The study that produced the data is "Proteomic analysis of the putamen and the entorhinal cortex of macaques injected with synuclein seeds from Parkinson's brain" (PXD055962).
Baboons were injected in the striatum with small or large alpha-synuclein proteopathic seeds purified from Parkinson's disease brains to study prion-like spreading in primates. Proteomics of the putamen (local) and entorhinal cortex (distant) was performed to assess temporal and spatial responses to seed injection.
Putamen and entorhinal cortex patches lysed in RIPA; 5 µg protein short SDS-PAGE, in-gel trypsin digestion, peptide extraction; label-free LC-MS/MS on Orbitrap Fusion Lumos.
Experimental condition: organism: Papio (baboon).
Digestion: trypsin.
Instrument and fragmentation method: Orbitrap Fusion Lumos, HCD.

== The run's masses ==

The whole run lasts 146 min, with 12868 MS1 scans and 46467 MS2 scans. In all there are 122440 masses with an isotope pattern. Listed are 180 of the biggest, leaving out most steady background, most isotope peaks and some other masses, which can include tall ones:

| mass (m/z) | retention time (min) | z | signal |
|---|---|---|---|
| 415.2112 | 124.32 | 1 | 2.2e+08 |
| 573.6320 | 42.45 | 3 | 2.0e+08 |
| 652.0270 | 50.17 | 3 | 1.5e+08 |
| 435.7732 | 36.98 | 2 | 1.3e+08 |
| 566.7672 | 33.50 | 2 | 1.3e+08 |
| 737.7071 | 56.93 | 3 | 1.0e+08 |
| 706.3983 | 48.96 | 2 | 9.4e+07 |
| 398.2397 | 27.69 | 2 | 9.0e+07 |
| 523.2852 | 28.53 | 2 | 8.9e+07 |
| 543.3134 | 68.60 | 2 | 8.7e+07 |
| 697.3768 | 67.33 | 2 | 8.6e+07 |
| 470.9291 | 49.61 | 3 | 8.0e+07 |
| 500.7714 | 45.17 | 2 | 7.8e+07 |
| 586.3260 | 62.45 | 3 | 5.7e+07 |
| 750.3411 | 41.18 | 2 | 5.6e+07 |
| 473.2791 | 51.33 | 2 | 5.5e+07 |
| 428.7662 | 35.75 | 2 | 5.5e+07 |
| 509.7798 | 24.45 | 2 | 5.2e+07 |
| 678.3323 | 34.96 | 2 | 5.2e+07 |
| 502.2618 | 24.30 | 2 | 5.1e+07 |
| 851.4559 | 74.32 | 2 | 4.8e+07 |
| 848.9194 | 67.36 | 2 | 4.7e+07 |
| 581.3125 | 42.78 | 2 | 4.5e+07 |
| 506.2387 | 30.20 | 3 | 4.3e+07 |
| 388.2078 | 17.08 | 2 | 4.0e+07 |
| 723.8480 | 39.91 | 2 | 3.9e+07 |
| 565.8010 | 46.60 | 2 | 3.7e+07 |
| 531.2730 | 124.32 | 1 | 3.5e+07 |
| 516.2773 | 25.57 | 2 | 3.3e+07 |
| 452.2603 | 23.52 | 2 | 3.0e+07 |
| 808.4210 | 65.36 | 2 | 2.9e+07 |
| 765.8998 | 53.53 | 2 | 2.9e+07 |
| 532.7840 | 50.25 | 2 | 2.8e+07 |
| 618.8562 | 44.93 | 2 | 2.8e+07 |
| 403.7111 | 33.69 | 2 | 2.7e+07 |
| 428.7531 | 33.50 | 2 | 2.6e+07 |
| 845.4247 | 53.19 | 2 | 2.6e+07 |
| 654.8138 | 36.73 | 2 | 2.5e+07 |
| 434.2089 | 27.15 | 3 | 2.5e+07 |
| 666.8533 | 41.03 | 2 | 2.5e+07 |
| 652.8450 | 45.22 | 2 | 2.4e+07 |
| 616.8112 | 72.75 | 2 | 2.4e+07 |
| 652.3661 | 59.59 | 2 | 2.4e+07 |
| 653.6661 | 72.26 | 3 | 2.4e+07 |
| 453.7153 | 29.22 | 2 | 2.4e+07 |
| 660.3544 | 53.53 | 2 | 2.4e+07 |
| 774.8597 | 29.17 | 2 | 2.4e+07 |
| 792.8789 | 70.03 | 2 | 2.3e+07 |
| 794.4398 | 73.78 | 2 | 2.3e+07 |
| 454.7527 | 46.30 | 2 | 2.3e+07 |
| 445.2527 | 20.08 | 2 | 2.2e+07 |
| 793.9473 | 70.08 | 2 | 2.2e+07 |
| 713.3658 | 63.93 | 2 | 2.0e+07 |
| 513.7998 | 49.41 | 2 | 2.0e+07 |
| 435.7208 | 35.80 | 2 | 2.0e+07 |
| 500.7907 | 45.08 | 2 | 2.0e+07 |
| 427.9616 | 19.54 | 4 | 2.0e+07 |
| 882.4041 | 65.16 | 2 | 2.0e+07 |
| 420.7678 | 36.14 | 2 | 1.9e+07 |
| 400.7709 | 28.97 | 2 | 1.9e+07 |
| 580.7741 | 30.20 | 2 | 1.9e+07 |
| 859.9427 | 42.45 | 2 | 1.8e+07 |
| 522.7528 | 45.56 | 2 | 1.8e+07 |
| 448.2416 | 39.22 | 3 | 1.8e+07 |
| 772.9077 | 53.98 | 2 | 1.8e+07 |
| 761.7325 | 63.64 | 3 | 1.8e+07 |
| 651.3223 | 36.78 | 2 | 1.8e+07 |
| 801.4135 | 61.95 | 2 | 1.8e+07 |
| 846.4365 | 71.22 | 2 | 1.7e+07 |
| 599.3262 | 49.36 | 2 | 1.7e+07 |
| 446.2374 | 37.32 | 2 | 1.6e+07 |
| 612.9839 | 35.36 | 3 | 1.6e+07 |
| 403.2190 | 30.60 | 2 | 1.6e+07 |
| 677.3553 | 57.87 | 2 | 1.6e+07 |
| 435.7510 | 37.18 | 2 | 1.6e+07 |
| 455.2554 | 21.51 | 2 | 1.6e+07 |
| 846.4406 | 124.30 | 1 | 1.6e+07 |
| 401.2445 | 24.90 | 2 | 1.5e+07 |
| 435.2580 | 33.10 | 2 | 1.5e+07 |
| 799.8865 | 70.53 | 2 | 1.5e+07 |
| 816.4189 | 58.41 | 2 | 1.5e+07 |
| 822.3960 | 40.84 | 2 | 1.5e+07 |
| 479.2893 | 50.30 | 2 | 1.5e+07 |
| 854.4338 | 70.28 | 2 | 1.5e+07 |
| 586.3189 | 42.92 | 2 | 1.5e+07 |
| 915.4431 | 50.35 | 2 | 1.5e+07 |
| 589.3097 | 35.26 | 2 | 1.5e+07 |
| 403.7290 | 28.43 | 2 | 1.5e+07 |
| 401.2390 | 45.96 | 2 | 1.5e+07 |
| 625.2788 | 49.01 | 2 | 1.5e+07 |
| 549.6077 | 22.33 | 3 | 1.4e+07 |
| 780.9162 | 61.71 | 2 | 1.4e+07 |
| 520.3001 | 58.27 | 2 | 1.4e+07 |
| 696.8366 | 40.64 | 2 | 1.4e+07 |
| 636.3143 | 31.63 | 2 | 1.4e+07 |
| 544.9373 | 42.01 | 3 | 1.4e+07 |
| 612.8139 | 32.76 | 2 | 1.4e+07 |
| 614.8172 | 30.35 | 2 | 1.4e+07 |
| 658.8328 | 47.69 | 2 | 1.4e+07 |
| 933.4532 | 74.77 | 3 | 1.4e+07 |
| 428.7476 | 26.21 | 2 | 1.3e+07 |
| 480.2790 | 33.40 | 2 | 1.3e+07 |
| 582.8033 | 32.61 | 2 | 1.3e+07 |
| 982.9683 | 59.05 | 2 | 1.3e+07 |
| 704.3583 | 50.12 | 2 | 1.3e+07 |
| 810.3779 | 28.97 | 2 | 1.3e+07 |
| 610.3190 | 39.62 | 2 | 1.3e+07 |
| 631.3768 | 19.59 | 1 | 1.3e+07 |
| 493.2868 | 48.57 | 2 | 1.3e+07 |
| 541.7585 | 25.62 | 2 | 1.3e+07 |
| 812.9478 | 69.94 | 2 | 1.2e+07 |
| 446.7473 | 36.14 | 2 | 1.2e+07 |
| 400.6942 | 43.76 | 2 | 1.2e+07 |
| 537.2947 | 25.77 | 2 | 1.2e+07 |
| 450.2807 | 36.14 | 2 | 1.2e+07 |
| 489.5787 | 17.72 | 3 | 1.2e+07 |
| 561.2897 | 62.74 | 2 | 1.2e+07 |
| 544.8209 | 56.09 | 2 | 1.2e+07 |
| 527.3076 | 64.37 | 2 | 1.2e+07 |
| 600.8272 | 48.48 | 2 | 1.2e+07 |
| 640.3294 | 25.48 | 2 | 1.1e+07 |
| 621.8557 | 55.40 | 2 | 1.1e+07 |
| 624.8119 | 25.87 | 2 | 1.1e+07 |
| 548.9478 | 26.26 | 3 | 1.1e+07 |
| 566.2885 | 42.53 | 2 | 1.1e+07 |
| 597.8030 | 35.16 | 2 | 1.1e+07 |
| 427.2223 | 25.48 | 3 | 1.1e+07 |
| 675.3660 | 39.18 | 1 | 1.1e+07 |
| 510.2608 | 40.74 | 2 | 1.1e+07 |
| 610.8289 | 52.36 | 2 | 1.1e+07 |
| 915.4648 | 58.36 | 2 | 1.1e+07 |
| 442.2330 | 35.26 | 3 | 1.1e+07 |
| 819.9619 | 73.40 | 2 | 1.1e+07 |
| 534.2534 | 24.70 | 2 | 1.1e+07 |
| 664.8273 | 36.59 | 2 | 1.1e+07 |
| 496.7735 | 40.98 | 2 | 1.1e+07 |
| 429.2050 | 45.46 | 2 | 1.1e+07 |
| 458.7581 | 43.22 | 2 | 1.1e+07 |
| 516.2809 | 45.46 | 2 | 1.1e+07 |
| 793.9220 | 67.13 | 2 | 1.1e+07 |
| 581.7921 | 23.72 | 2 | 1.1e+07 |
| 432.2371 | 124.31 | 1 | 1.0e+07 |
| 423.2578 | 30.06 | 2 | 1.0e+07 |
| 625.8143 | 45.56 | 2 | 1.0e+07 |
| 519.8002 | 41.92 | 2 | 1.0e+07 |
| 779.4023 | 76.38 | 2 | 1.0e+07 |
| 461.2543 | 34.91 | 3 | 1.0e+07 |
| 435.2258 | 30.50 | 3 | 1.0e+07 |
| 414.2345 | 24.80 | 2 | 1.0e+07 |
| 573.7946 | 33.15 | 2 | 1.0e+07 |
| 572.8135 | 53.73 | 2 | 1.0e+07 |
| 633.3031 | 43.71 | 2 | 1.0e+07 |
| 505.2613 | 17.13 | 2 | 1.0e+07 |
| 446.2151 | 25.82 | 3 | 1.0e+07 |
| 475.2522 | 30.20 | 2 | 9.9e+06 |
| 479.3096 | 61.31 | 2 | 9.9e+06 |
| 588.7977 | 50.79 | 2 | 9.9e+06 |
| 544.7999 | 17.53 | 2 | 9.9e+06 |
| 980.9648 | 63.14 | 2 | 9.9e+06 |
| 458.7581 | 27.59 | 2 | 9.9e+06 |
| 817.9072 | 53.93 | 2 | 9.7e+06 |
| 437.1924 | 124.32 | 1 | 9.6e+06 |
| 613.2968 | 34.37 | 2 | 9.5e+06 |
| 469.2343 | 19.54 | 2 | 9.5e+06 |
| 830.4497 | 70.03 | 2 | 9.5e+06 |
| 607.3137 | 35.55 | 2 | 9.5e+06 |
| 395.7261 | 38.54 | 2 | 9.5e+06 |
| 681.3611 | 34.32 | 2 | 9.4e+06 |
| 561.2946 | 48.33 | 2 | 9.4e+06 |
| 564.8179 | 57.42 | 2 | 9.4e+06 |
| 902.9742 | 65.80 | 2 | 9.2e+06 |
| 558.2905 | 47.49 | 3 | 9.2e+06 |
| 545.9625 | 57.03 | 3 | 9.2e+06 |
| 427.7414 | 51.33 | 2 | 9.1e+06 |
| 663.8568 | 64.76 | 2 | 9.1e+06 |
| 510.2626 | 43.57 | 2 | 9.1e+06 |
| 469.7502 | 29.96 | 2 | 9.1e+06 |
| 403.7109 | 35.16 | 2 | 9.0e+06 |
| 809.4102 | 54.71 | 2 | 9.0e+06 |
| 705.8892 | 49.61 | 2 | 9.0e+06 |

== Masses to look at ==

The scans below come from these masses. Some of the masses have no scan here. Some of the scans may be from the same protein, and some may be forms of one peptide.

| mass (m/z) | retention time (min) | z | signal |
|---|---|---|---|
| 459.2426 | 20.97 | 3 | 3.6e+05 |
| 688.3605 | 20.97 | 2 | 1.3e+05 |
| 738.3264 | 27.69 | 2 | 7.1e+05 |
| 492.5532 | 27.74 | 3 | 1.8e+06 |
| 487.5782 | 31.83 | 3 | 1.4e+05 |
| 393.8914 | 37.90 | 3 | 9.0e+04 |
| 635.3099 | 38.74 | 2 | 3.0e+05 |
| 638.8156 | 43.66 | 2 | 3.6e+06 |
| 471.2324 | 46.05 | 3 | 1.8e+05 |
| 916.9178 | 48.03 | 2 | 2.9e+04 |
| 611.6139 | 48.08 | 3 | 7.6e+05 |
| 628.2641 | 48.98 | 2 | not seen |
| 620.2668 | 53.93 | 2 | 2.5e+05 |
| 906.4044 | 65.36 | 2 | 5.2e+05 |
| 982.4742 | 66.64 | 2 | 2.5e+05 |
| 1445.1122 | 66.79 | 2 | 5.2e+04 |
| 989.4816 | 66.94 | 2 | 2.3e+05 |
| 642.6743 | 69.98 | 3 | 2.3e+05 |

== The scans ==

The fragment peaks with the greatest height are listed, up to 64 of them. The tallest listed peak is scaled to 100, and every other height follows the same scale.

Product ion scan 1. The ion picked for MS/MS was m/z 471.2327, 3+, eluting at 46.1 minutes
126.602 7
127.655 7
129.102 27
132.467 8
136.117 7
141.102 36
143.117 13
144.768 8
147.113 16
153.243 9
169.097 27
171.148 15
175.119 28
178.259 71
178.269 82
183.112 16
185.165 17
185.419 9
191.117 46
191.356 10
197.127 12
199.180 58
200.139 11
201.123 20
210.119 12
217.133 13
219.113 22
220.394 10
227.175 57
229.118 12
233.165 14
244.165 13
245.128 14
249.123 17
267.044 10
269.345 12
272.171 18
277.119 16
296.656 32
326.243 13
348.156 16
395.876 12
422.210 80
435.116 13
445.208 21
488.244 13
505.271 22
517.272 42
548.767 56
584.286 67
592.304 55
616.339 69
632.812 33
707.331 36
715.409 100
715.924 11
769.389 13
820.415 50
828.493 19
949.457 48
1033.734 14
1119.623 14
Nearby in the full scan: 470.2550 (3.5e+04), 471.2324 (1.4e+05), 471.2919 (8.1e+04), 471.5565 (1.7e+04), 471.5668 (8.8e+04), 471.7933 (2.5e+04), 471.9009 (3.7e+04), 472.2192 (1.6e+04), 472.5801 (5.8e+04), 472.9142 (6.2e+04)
Marked peaks: 505.271 y4, 592.304 y5, 296.656 y5²⁺, 707.331 y6, 820.415 y7, 949.457 y8, 548.767 y9²⁺, 584.286 y10²⁺, 632.812 y11²⁺, 422.210 y11³⁺, 245.128 b2, 488.244 y4-NH3, 217.133 a2, 348.156 internal AFE, 445.208 internal PAFE
Best hit: FPAFELDSSKRD [near certain]
Protein: LanC-like protein 2 (LANCL2, A0A096NW13, Papio anubis)

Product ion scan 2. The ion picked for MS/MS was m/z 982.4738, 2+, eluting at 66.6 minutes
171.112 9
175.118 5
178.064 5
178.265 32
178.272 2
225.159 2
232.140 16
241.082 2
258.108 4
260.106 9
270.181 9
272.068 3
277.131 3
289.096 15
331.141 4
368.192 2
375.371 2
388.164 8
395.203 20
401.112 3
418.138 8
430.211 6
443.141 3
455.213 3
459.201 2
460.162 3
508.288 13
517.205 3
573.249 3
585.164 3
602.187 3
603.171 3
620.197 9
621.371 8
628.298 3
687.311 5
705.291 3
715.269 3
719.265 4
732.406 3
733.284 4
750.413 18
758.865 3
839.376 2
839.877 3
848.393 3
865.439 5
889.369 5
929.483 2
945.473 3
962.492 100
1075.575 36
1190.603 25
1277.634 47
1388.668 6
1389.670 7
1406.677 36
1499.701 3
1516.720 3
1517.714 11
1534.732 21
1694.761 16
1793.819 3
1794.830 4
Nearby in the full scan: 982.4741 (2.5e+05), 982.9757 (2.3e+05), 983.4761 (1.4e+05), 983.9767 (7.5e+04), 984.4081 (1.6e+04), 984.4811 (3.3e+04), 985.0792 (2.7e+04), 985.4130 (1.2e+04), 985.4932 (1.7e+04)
Marked peaks: 175.118 y1, 232.140 y2, 395.203 y3, 508.288 y4, 621.371 y5, 750.413 y6, 865.439 y7, 962.492 y8, 1075.575 y9, 1190.603 y10, 1277.634 y11, 1406.677 y12, 1534.732 y13, 1694.761 y14, 1793.819 y15, 171.112 b2, 270.181 b3, 430.211 b4, 687.311 b6, 889.369 b8, 732.406 y6-H2O, 945.473 y8-NH3, 1388.668 y12-H2O, 1516.720 y13-H2O, 1517.714 y13-NH3, 758.865 y13-H2O²⁺, 839.376 y14-NH3²⁺, 258.108 internal QE, 260.106 internal VC[Carbamidomethyl], 289.096 internal C[Carbamidomethyl]Q, 388.164 internal VC[Carbamidomethyl]Q, 418.138 internal C[Carbamidomethyl]QE, 455.213 internal LPDE, 517.205 internal VC[Carbamidomethyl]QE, 839.877 y14-NH3²⁺ iso1, 1389.670 y12-H2O iso1, 1794.830 y15 iso1
Best hit: AVVC[Carbamidomethyl]QESDLPDELLYGR [near certain]
Protein: LanC-like protein 2 (LANCL2, A0A096NW13, Papio anubis)

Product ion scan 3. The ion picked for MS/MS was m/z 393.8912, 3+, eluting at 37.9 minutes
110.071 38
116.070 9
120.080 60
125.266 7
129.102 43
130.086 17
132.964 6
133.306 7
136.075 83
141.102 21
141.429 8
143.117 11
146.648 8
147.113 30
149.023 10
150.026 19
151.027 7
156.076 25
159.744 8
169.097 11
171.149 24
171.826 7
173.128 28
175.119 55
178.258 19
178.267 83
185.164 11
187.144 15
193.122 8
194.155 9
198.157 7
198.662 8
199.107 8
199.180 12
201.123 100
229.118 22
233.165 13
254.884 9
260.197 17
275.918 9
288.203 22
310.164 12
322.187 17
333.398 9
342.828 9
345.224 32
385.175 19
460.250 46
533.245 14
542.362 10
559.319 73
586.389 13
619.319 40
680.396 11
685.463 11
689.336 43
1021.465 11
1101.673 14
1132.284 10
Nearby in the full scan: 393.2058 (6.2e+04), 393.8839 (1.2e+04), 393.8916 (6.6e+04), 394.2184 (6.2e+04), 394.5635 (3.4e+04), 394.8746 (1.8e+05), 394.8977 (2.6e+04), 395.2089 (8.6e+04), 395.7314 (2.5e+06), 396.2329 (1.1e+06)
Marked peaks: nothing assigned
Best hit: no reliable match

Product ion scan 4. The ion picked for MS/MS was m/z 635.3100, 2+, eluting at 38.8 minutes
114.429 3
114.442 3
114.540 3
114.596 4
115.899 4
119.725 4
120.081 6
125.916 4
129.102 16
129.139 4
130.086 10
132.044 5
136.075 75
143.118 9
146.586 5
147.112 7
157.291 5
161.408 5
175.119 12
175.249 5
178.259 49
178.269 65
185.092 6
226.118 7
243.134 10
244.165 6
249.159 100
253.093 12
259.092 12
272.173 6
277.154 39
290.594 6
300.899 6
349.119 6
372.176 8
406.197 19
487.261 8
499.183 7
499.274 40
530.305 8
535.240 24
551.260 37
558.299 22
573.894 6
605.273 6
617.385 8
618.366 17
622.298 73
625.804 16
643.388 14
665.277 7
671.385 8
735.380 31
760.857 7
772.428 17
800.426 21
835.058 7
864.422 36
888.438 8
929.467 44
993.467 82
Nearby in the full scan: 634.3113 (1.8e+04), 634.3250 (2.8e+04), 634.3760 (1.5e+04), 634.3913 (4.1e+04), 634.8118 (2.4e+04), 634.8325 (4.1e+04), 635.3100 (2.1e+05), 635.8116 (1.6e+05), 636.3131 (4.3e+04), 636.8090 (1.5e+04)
Marked peaks: 175.119 y1, 551.260 y4, 622.298 y5, 735.380 y6, 864.422 y7, 993.467 y8, 277.154 b2, 406.197 b3, 535.240 b4, 487.261 y4-CH4SO, 558.299 y5-CH4SO, 605.273 y5-NH3, 671.385 y6-CH4SO, 800.426 y7-CH4SO, 929.467 y8-CH4SO, 249.159 a2, 243.134 internal LE, 259.092 internal EE, 372.176 internal LEE, 136.075 Y immonium
Best hit: YLEEIATQM[Oxidation]R [near certain]
Protein: ATP-dependent 6-phosphofructokinase (PFKP, A0A8I5MY08, Papio anubis)

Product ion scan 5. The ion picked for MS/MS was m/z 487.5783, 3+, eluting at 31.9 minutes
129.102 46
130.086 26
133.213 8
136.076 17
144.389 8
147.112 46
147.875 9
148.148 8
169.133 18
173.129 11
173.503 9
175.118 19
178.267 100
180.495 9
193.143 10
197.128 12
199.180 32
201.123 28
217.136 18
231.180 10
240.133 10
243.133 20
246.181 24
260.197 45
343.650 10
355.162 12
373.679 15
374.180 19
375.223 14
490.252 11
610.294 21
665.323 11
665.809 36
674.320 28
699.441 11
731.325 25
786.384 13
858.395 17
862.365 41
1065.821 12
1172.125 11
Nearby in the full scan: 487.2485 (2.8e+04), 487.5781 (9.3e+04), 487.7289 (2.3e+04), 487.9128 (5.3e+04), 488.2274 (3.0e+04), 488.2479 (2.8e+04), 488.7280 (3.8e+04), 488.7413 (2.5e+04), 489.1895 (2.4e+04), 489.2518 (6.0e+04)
Marked peaks: 147.112 y1, 260.197 y2, 375.223 y3, 490.252 y4, 610.294 y10²⁺, 674.320 y11²⁺, 858.395 b7, 129.102 y1-H2O, 130.086 y1-NH3, 665.323 y11-H2O²⁺, 665.809 y11-NH3²⁺
Best hit: LQDRDTEIDDLK [near certain]
Protein: RAD21 cohesin complex component like 1 (RAD21L1, A0A096NV48, Papio anubis)

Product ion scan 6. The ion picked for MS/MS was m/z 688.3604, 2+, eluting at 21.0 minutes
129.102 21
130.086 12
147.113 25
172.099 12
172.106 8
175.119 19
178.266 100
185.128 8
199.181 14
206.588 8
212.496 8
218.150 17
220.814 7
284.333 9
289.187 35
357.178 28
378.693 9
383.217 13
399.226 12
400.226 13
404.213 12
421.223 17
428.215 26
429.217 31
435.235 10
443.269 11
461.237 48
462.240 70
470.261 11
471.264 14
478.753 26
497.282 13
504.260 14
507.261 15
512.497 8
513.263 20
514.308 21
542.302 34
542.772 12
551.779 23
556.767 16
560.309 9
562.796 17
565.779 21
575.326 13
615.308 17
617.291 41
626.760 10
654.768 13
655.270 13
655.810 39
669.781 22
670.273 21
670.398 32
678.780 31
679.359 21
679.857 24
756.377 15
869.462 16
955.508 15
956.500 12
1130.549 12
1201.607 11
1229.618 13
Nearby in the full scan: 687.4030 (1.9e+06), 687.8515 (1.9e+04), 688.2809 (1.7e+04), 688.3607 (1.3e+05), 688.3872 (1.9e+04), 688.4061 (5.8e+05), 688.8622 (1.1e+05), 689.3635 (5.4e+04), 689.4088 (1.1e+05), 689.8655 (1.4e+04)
Marked peaks: 147.113 y1, 507.261 y4, 955.508 y8, 421.223 b3, 756.377 b6, 378.693 b6²⁺, 869.462 b7, 435.235 b7²⁺, 956.500 b8, 478.753 b8²⁺, 1130.549 b9, 565.779 b9²⁺, 1229.618 b10, 615.308 b10²⁺, 129.102 y1-H2O, 130.086 y1-NH3, 556.767 b9-H2O²⁺, 679.359 p-H2O²⁺, 679.857 p-NH3²⁺
Best hit: YTRPTHLSC[Propionamide]VK [very likely]
Protein: Microtubule-associated protein (MAP2, A0A8I5NUT6, Papio anubis)

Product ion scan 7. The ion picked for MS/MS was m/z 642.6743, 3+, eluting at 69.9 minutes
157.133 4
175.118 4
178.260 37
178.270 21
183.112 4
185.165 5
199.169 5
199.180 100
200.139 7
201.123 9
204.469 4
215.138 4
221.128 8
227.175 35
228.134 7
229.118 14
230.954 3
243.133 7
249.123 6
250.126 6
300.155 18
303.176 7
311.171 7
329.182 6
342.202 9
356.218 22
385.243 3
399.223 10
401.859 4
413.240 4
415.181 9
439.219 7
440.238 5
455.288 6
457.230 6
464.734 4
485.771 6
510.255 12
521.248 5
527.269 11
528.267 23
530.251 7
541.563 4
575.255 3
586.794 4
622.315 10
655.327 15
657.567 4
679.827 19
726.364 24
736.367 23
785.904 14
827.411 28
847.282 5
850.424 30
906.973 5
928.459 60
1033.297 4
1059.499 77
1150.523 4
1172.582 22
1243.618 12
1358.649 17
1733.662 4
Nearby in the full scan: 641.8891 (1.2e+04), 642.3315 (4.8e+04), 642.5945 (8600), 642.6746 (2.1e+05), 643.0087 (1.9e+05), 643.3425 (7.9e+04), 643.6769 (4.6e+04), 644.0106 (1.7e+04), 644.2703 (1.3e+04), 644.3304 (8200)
Marked peaks: 175.118 y1, 303.176 y2, 440.238 y3, 527.269 y4, 655.327 y5, 726.364 y6, 827.411 y7, 928.459 y8, 464.734 y8²⁺, 1059.499 y9, 530.251 y9²⁺, 1172.582 y10, 586.794 y10²⁺, 1243.618 y11, 622.315 y11²⁺, 1358.649 y12, 679.827 y12²⁺, 736.367 y13²⁺, 785.904 y14²⁺, 850.424 y15²⁺, 906.973 y16²⁺, 227.175 b2, 356.218 b3, 455.288 b4, 521.248 y9-H2O²⁺, 199.180 a2, 201.123 internal EV-CO, 215.138 internal IE-CO, 229.118 internal EV, 243.133 internal IE, 300.155 internal IDA, 342.202 internal IEV, 399.223 internal VIDA, 413.240 internal IDAI, 457.230 internal EVID
Best hit: IIEVIDAIMTTAQSHQR [near certain]
Protein: ATP-dependent 6-phosphofructokinase (PFKP, A0A8I5MY08, Papio anubis)

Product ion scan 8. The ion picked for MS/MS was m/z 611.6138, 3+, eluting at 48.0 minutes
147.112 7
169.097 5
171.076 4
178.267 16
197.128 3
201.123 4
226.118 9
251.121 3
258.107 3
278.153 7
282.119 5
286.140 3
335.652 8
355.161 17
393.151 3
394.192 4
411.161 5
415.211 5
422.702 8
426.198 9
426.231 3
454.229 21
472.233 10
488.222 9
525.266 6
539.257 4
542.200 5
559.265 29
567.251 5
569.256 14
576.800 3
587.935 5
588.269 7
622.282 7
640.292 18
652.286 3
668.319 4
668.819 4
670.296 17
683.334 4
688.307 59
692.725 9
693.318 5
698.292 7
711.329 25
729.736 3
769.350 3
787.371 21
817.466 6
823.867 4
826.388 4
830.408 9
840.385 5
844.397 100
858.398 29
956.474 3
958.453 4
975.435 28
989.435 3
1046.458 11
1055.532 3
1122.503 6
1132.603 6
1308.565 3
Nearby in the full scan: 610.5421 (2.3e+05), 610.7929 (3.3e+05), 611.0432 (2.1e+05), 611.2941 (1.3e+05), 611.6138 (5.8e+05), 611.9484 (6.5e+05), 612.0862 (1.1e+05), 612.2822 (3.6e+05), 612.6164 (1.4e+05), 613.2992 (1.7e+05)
Marked peaks: 147.112 y1, 278.153 y2, 415.211 y3, 472.233 y4, 559.265 y5, 688.307 y6, 787.371 y7, 394.192 y7²⁺, 844.397 y8, 422.702 y8²⁺, 975.435 y9, 488.222 y9²⁺, 1122.503 y10, 1308.565 y12, 587.935 y16³⁺, 169.097 b2, 426.198 b4, 525.266 b5, 640.292 b6, 711.329 b7, 858.398 b8, 989.435 b9, 1046.458 b10, 670.296 y6-H2O, 335.652 y6-H2O²⁺, 826.388 y8-H2O, 588.269 y11-H2O²⁺, 823.867 y15-H2O²⁺, 622.282 b6-H2O, 693.318 b7-H2O, 840.385 b8-H2O, 683.334 a7, 830.408 a8, 226.118 internal PQ, 258.107 internal QE, 282.119 internal SGH, 286.140 internal VDA, 355.161 internal PQE, 411.161 internal ESGH, 454.229 internal PQEV, 569.256 internal PQEVD
Best hit: APQEVDAFMGVESGHMK [near certain]
Protein: Microtubule-associated protein (MAP2, A0A8I5NUT6, Papio anubis)

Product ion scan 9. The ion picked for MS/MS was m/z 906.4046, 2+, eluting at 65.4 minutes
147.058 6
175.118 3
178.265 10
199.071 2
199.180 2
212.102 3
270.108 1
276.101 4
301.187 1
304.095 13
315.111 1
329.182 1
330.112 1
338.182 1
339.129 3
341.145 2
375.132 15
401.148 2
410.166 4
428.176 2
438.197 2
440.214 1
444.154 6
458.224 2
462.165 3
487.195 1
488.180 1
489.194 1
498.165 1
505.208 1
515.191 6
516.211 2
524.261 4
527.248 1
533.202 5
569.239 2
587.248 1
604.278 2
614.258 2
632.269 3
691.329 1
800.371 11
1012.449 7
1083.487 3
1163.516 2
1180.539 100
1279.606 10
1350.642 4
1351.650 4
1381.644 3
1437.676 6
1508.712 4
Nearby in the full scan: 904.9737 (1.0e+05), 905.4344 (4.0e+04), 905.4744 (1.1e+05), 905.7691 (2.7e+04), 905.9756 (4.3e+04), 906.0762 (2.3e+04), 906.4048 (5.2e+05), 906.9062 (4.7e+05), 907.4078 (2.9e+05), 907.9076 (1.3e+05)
Marked peaks: 175.118 y1, 338.182 y2, 524.261 y3, 1083.487 y8, 1180.539 y9, 1279.606 y10, 1350.642 y11, 1437.676 y12, 1508.712 y13, 304.095 b2, 375.132 b3, 462.165 b4, 533.202 b5, 632.269 b6, 1163.516 y9-NH3, 444.154 b4-H2O, 515.191 b5-H2O, 614.258 b6-H2O, 276.101 a2, 505.208 a5, 604.278 a6, 329.182 internal ASAV, 489.194 internal PDFE, 1351.650 y11 iso1
Best hit: C[Carbamidomethyl]E[Methyl]ASAVPAPDFEWYR [very likely]
Protein: Ig-like domain-containing protein (A0A8I5NZQ2, Papio anubis)

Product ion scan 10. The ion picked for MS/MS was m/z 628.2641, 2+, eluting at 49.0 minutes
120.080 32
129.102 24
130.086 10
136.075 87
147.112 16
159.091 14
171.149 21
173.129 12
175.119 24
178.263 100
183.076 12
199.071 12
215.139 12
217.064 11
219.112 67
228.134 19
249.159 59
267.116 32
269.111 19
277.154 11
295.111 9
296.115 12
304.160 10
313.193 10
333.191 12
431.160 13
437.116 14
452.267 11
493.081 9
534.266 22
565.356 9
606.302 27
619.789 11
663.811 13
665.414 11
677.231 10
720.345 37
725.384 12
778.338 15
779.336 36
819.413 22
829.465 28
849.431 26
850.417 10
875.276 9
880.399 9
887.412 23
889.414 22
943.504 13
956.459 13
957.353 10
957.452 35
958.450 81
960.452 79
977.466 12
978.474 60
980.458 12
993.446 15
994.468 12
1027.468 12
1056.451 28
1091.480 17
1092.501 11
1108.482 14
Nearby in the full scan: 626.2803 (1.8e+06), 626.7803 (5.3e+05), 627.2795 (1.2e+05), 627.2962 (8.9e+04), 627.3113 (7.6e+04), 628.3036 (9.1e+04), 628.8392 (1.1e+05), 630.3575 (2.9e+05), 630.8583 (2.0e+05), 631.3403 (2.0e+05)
Marked peaks: 147.112 y1, 333.191 y2, 534.266 y4, 720.345 y5, 819.413 y6, 1108.482 y8, 437.116 b3, 129.102 y1-H2O, 130.086 y1-NH3, 199.071 b2-CH4SO, 159.091 W immonium
Best hit: M[Oxidation]DC[Propionamide]VWSNWK [toss-up]
Protein: Reticulon (RTN1, A0A2I3MM18, Papio anubis), if the peptide is right

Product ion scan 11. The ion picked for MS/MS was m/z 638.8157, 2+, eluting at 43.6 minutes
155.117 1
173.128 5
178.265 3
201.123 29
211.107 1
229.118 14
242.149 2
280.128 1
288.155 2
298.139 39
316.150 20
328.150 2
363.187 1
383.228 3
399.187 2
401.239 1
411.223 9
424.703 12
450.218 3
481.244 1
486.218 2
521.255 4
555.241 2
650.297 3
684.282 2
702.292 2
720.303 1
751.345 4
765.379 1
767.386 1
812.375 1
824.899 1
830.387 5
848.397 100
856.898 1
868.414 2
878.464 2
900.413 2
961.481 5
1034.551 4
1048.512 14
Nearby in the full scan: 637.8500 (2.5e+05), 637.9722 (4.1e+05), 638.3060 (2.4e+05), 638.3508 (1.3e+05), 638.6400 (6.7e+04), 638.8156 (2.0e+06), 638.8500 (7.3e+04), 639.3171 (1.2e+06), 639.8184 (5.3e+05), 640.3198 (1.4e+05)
Marked peaks: 363.187 y3, 450.218 y4, 521.255 y5, 650.297 y6, 751.345 y7, 848.397 y8, 424.703 y8²⁺, 961.481 y9, 481.244 y9²⁺, 1048.512 y10, 229.118 b2, 316.150 b3, 830.387 y8-H2O, 211.107 b2-H2O, 298.139 b3-H2O, 411.223 b4-H2O, 201.123 a2, 288.155 a3, 328.150 internal PTE, 399.187 internal PTEA, 486.218 internal PTEAS
Best hit: DLSIPTEASSEK [near certain]
Protein: Microtubule-associated protein (MAP2, A0A8I5NUT6, Papio anubis)

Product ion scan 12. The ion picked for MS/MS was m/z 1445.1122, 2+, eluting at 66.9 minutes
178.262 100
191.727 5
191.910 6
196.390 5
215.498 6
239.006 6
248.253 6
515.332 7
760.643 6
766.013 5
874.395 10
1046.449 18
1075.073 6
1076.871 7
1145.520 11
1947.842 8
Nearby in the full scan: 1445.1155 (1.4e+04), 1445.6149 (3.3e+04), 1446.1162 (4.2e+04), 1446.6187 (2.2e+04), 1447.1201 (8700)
Marked peaks: 874.395 y7, 1046.449 y9, 1145.520 y10, 1947.842 y18
Best hit: EVYEEEYGSSLEDDVVGDTSGYYQR [toss-up]
Protein: Annexin (ANXA5, A0A096NA81, Papio anubis), if the peptide is right

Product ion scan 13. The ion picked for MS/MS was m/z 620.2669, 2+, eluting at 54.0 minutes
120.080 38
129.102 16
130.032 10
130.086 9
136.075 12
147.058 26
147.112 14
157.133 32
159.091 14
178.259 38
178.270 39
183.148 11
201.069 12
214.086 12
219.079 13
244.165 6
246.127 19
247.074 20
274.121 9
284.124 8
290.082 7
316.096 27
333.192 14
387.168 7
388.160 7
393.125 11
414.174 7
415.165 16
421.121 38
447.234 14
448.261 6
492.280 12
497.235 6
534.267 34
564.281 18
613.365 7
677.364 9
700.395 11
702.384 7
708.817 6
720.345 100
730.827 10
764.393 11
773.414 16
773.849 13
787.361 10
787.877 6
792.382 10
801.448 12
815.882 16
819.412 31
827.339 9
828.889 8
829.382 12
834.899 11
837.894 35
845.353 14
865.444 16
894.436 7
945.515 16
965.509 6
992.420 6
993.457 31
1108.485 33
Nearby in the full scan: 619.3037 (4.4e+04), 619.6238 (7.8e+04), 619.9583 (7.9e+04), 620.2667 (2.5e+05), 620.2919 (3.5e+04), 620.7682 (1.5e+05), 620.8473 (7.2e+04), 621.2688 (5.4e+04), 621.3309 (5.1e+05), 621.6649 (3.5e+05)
Marked peaks: 147.112 y1, 333.192 y2, 447.234 y3, 534.267 y4, 720.345 y5, 819.412 y6, 993.457 y7, 497.235 y7²⁺, 1108.485 y8, 247.074 b2, 421.121 b3, 129.102 y1-H2O, 130.086 y1-NH3, 219.079 a2, 393.125 a3, 388.160 internal WSN, 159.091 W immonium
Best hit: MDC[Propionamide]VWSNWK [very likely]
Protein: Reticulon (RTN1, A0A2I3MM18, Papio anubis)

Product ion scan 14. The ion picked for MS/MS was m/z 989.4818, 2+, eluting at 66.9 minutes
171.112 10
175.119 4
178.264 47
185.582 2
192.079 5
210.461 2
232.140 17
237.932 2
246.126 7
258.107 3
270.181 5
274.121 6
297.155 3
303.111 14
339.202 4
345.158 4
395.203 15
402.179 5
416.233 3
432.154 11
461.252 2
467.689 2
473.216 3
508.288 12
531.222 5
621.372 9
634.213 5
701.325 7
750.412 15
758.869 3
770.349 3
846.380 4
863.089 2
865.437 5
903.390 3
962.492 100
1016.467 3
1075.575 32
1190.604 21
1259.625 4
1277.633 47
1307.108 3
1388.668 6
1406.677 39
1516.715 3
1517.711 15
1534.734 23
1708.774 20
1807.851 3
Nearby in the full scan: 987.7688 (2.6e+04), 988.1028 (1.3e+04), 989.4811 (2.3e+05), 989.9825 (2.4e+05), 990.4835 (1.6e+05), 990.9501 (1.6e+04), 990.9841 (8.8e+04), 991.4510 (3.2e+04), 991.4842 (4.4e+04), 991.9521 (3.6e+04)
Relative to scan 2, this peptide measures about 14.02 Da heavier. The peaks in common include scan 2's y6, y7, y8, y9, y10, y11, y12 and y13. Shifted by that mass: scan 2's b6 to 701.325, b8 to 903.390, y14 to 1708.774, y15 to 1807.851.
Marked peaks: 175.119 y1, 232.140 y2, 395.203 y3, 508.288 y4, 621.372 y5, 750.412 y6, 865.437 y7, 962.492 y8, 1075.575 y9, 1190.604 y10, 1277.633 y11, 1406.677 y12, 1534.734 y13, 1708.774 y14, 1807.851 y15, 171.112 b2, 270.181 b3, 701.325 b6, 903.390 b8, 1016.467 b9, 1259.625 y11-H2O, 1388.668 y12-H2O, 1516.715 y13-H2O, 1517.711 y13-NH3, 758.869 y13-H2O²⁺, 846.380 y14-NH3²⁺, 770.349 b7-H2O, 246.126 internal VC[Propionamide]-CO, 258.107 internal QE, 274.121 internal VC[Propionamide], 303.111 internal C[Propionamide]Q, 402.179 internal VC[Propionamide]Q, 432.154 internal C[Propionamide]QE, 531.222 internal VC[Propionamide]QE
Best hit: AVVC[Propionamide]QESDLPDELLYGR [very likely]
Protein: LanC-like protein 2 (LANCL2, A0A096NW13, Papio anubis)

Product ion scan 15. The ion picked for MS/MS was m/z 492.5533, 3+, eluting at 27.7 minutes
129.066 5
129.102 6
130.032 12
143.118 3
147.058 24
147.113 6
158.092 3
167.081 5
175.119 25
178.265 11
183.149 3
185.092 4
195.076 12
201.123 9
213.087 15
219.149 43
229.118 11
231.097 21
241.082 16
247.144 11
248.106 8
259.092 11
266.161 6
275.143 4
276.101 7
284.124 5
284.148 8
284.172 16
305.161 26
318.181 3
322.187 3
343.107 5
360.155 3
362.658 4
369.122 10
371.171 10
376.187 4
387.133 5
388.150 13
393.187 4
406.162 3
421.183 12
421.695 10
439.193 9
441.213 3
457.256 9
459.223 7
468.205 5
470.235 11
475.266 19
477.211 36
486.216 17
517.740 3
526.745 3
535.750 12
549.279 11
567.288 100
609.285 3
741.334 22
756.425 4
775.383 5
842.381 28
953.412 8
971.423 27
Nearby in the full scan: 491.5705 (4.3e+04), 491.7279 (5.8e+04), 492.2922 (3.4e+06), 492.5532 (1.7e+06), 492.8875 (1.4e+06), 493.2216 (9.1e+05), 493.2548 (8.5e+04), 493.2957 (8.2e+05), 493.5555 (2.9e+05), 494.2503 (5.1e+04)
Marked peaks: 147.113 y1, 284.172 y2, 470.235 y4, 567.288 y5, 284.148 y5²⁺, 741.334 y6, 371.171 y6²⁺, 842.381 y7, 421.695 y7²⁺, 971.423 y8, 486.216 y8²⁺, 535.750 y9²⁺, 609.285 y10²⁺, 259.092 b2, 406.162 b3, 129.102 y1-H2O, 266.161 y2-H2O, 549.279 y5-H2O, 275.143 y5-H2O²⁺, 362.658 y6-NH3²⁺, 953.412 y8-H2O, 477.211 y8-H2O²⁺, 526.745 y9-H2O²⁺, 241.082 b2-H2O, 388.150 b3-H2O, 231.097 a2, 201.123 internal VE-CO, 219.149 internal FV-CO, 229.118 internal VE, 247.144 internal FV, 248.106 internal TC[Propionamide]-CO, 276.101 internal TC[Propionamide], 284.124 internal PGE, 376.187 internal EFV, 421.183 internal PGEH
Best hit: EEFVETC[Propionamide]PGEHK [very likely]
Protein: Microtubule-associated protein (MAP2, A0A8I5NUT6, Papio anubis)

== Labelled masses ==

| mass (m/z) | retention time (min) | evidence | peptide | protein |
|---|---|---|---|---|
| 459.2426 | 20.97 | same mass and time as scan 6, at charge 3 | YTRPTHLSC[Propionamide]VK | MAP2 |
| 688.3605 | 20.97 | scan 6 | YTRPTHLSC[Propionamide]VK | MAP2 |
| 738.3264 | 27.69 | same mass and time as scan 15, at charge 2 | EEFVETC[Propionamide]PGEHK | MAP2 |
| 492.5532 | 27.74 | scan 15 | EEFVETC[Propionamide]PGEHK | MAP2 |
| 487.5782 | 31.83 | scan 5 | LQDRDTEIDDLK | RAD21L1 |
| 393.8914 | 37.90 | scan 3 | unlabelled | - |
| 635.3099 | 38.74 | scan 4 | YLEEIATQM[Oxidation]R | PFKP |
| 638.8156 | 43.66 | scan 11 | DLSIPTEASSEK | MAP2 |
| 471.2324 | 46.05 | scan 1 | FPAFELDSSKRD | LANCL2 |
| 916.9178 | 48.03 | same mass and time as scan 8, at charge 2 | APQEVDAFMGVESGHMK | MAP2 |
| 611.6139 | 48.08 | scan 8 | APQEVDAFMGVESGHMK | MAP2 |
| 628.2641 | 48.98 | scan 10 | M[Oxidation]DC[Propionamide]VWSNWK (only a guess) | RTN1, if the peptide is right |
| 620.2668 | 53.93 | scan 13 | MDC[Propionamide]VWSNWK | RTN1 |
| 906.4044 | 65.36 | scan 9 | C[Carbamidomethyl]E[Methyl]ASAVPAPDFEWYR | Ig-like domain-containing protein (A0A8I5NZQ2) |
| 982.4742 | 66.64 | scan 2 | AVVC[Carbamidomethyl]QESDLPDELLYGR | LANCL2 |
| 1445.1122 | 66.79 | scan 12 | EVYEEEYGSSLEDDVVGDTSGYYQR (uncertain) | ANXA5, if the peptide is right |
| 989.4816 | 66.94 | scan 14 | AVVC[Propionamide]QESDLPDELLYGR | LANCL2 |
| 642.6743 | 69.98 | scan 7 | IIEVIDAIMTTAQSHQR | PFKP |

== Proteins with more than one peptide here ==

- Scans 1, 2 and 14: 2 peptides of LanC-like protein 2 (LANCL2, A0A096NW13, Papio anubis). These scans cover residues 184-200 and 439-450 of its 450 residues.
- Scans 4 and 7: 2 peptides of ATP-dependent 6-phosphofructokinase (PFKP, A0A8I5MY08, Papio anubis). These scans cover residues 156-172 and 449-458 of its 797 residues.
- Scans 6, 8, 11 and 15: 4 peptides of Microtubule-associated protein (MAP2, A0A8I5NUT6, Papio anubis). These scans cover residues 1085-1096, 1166-1182, 1349-1360 and 1575-1585 of its 1994 residues.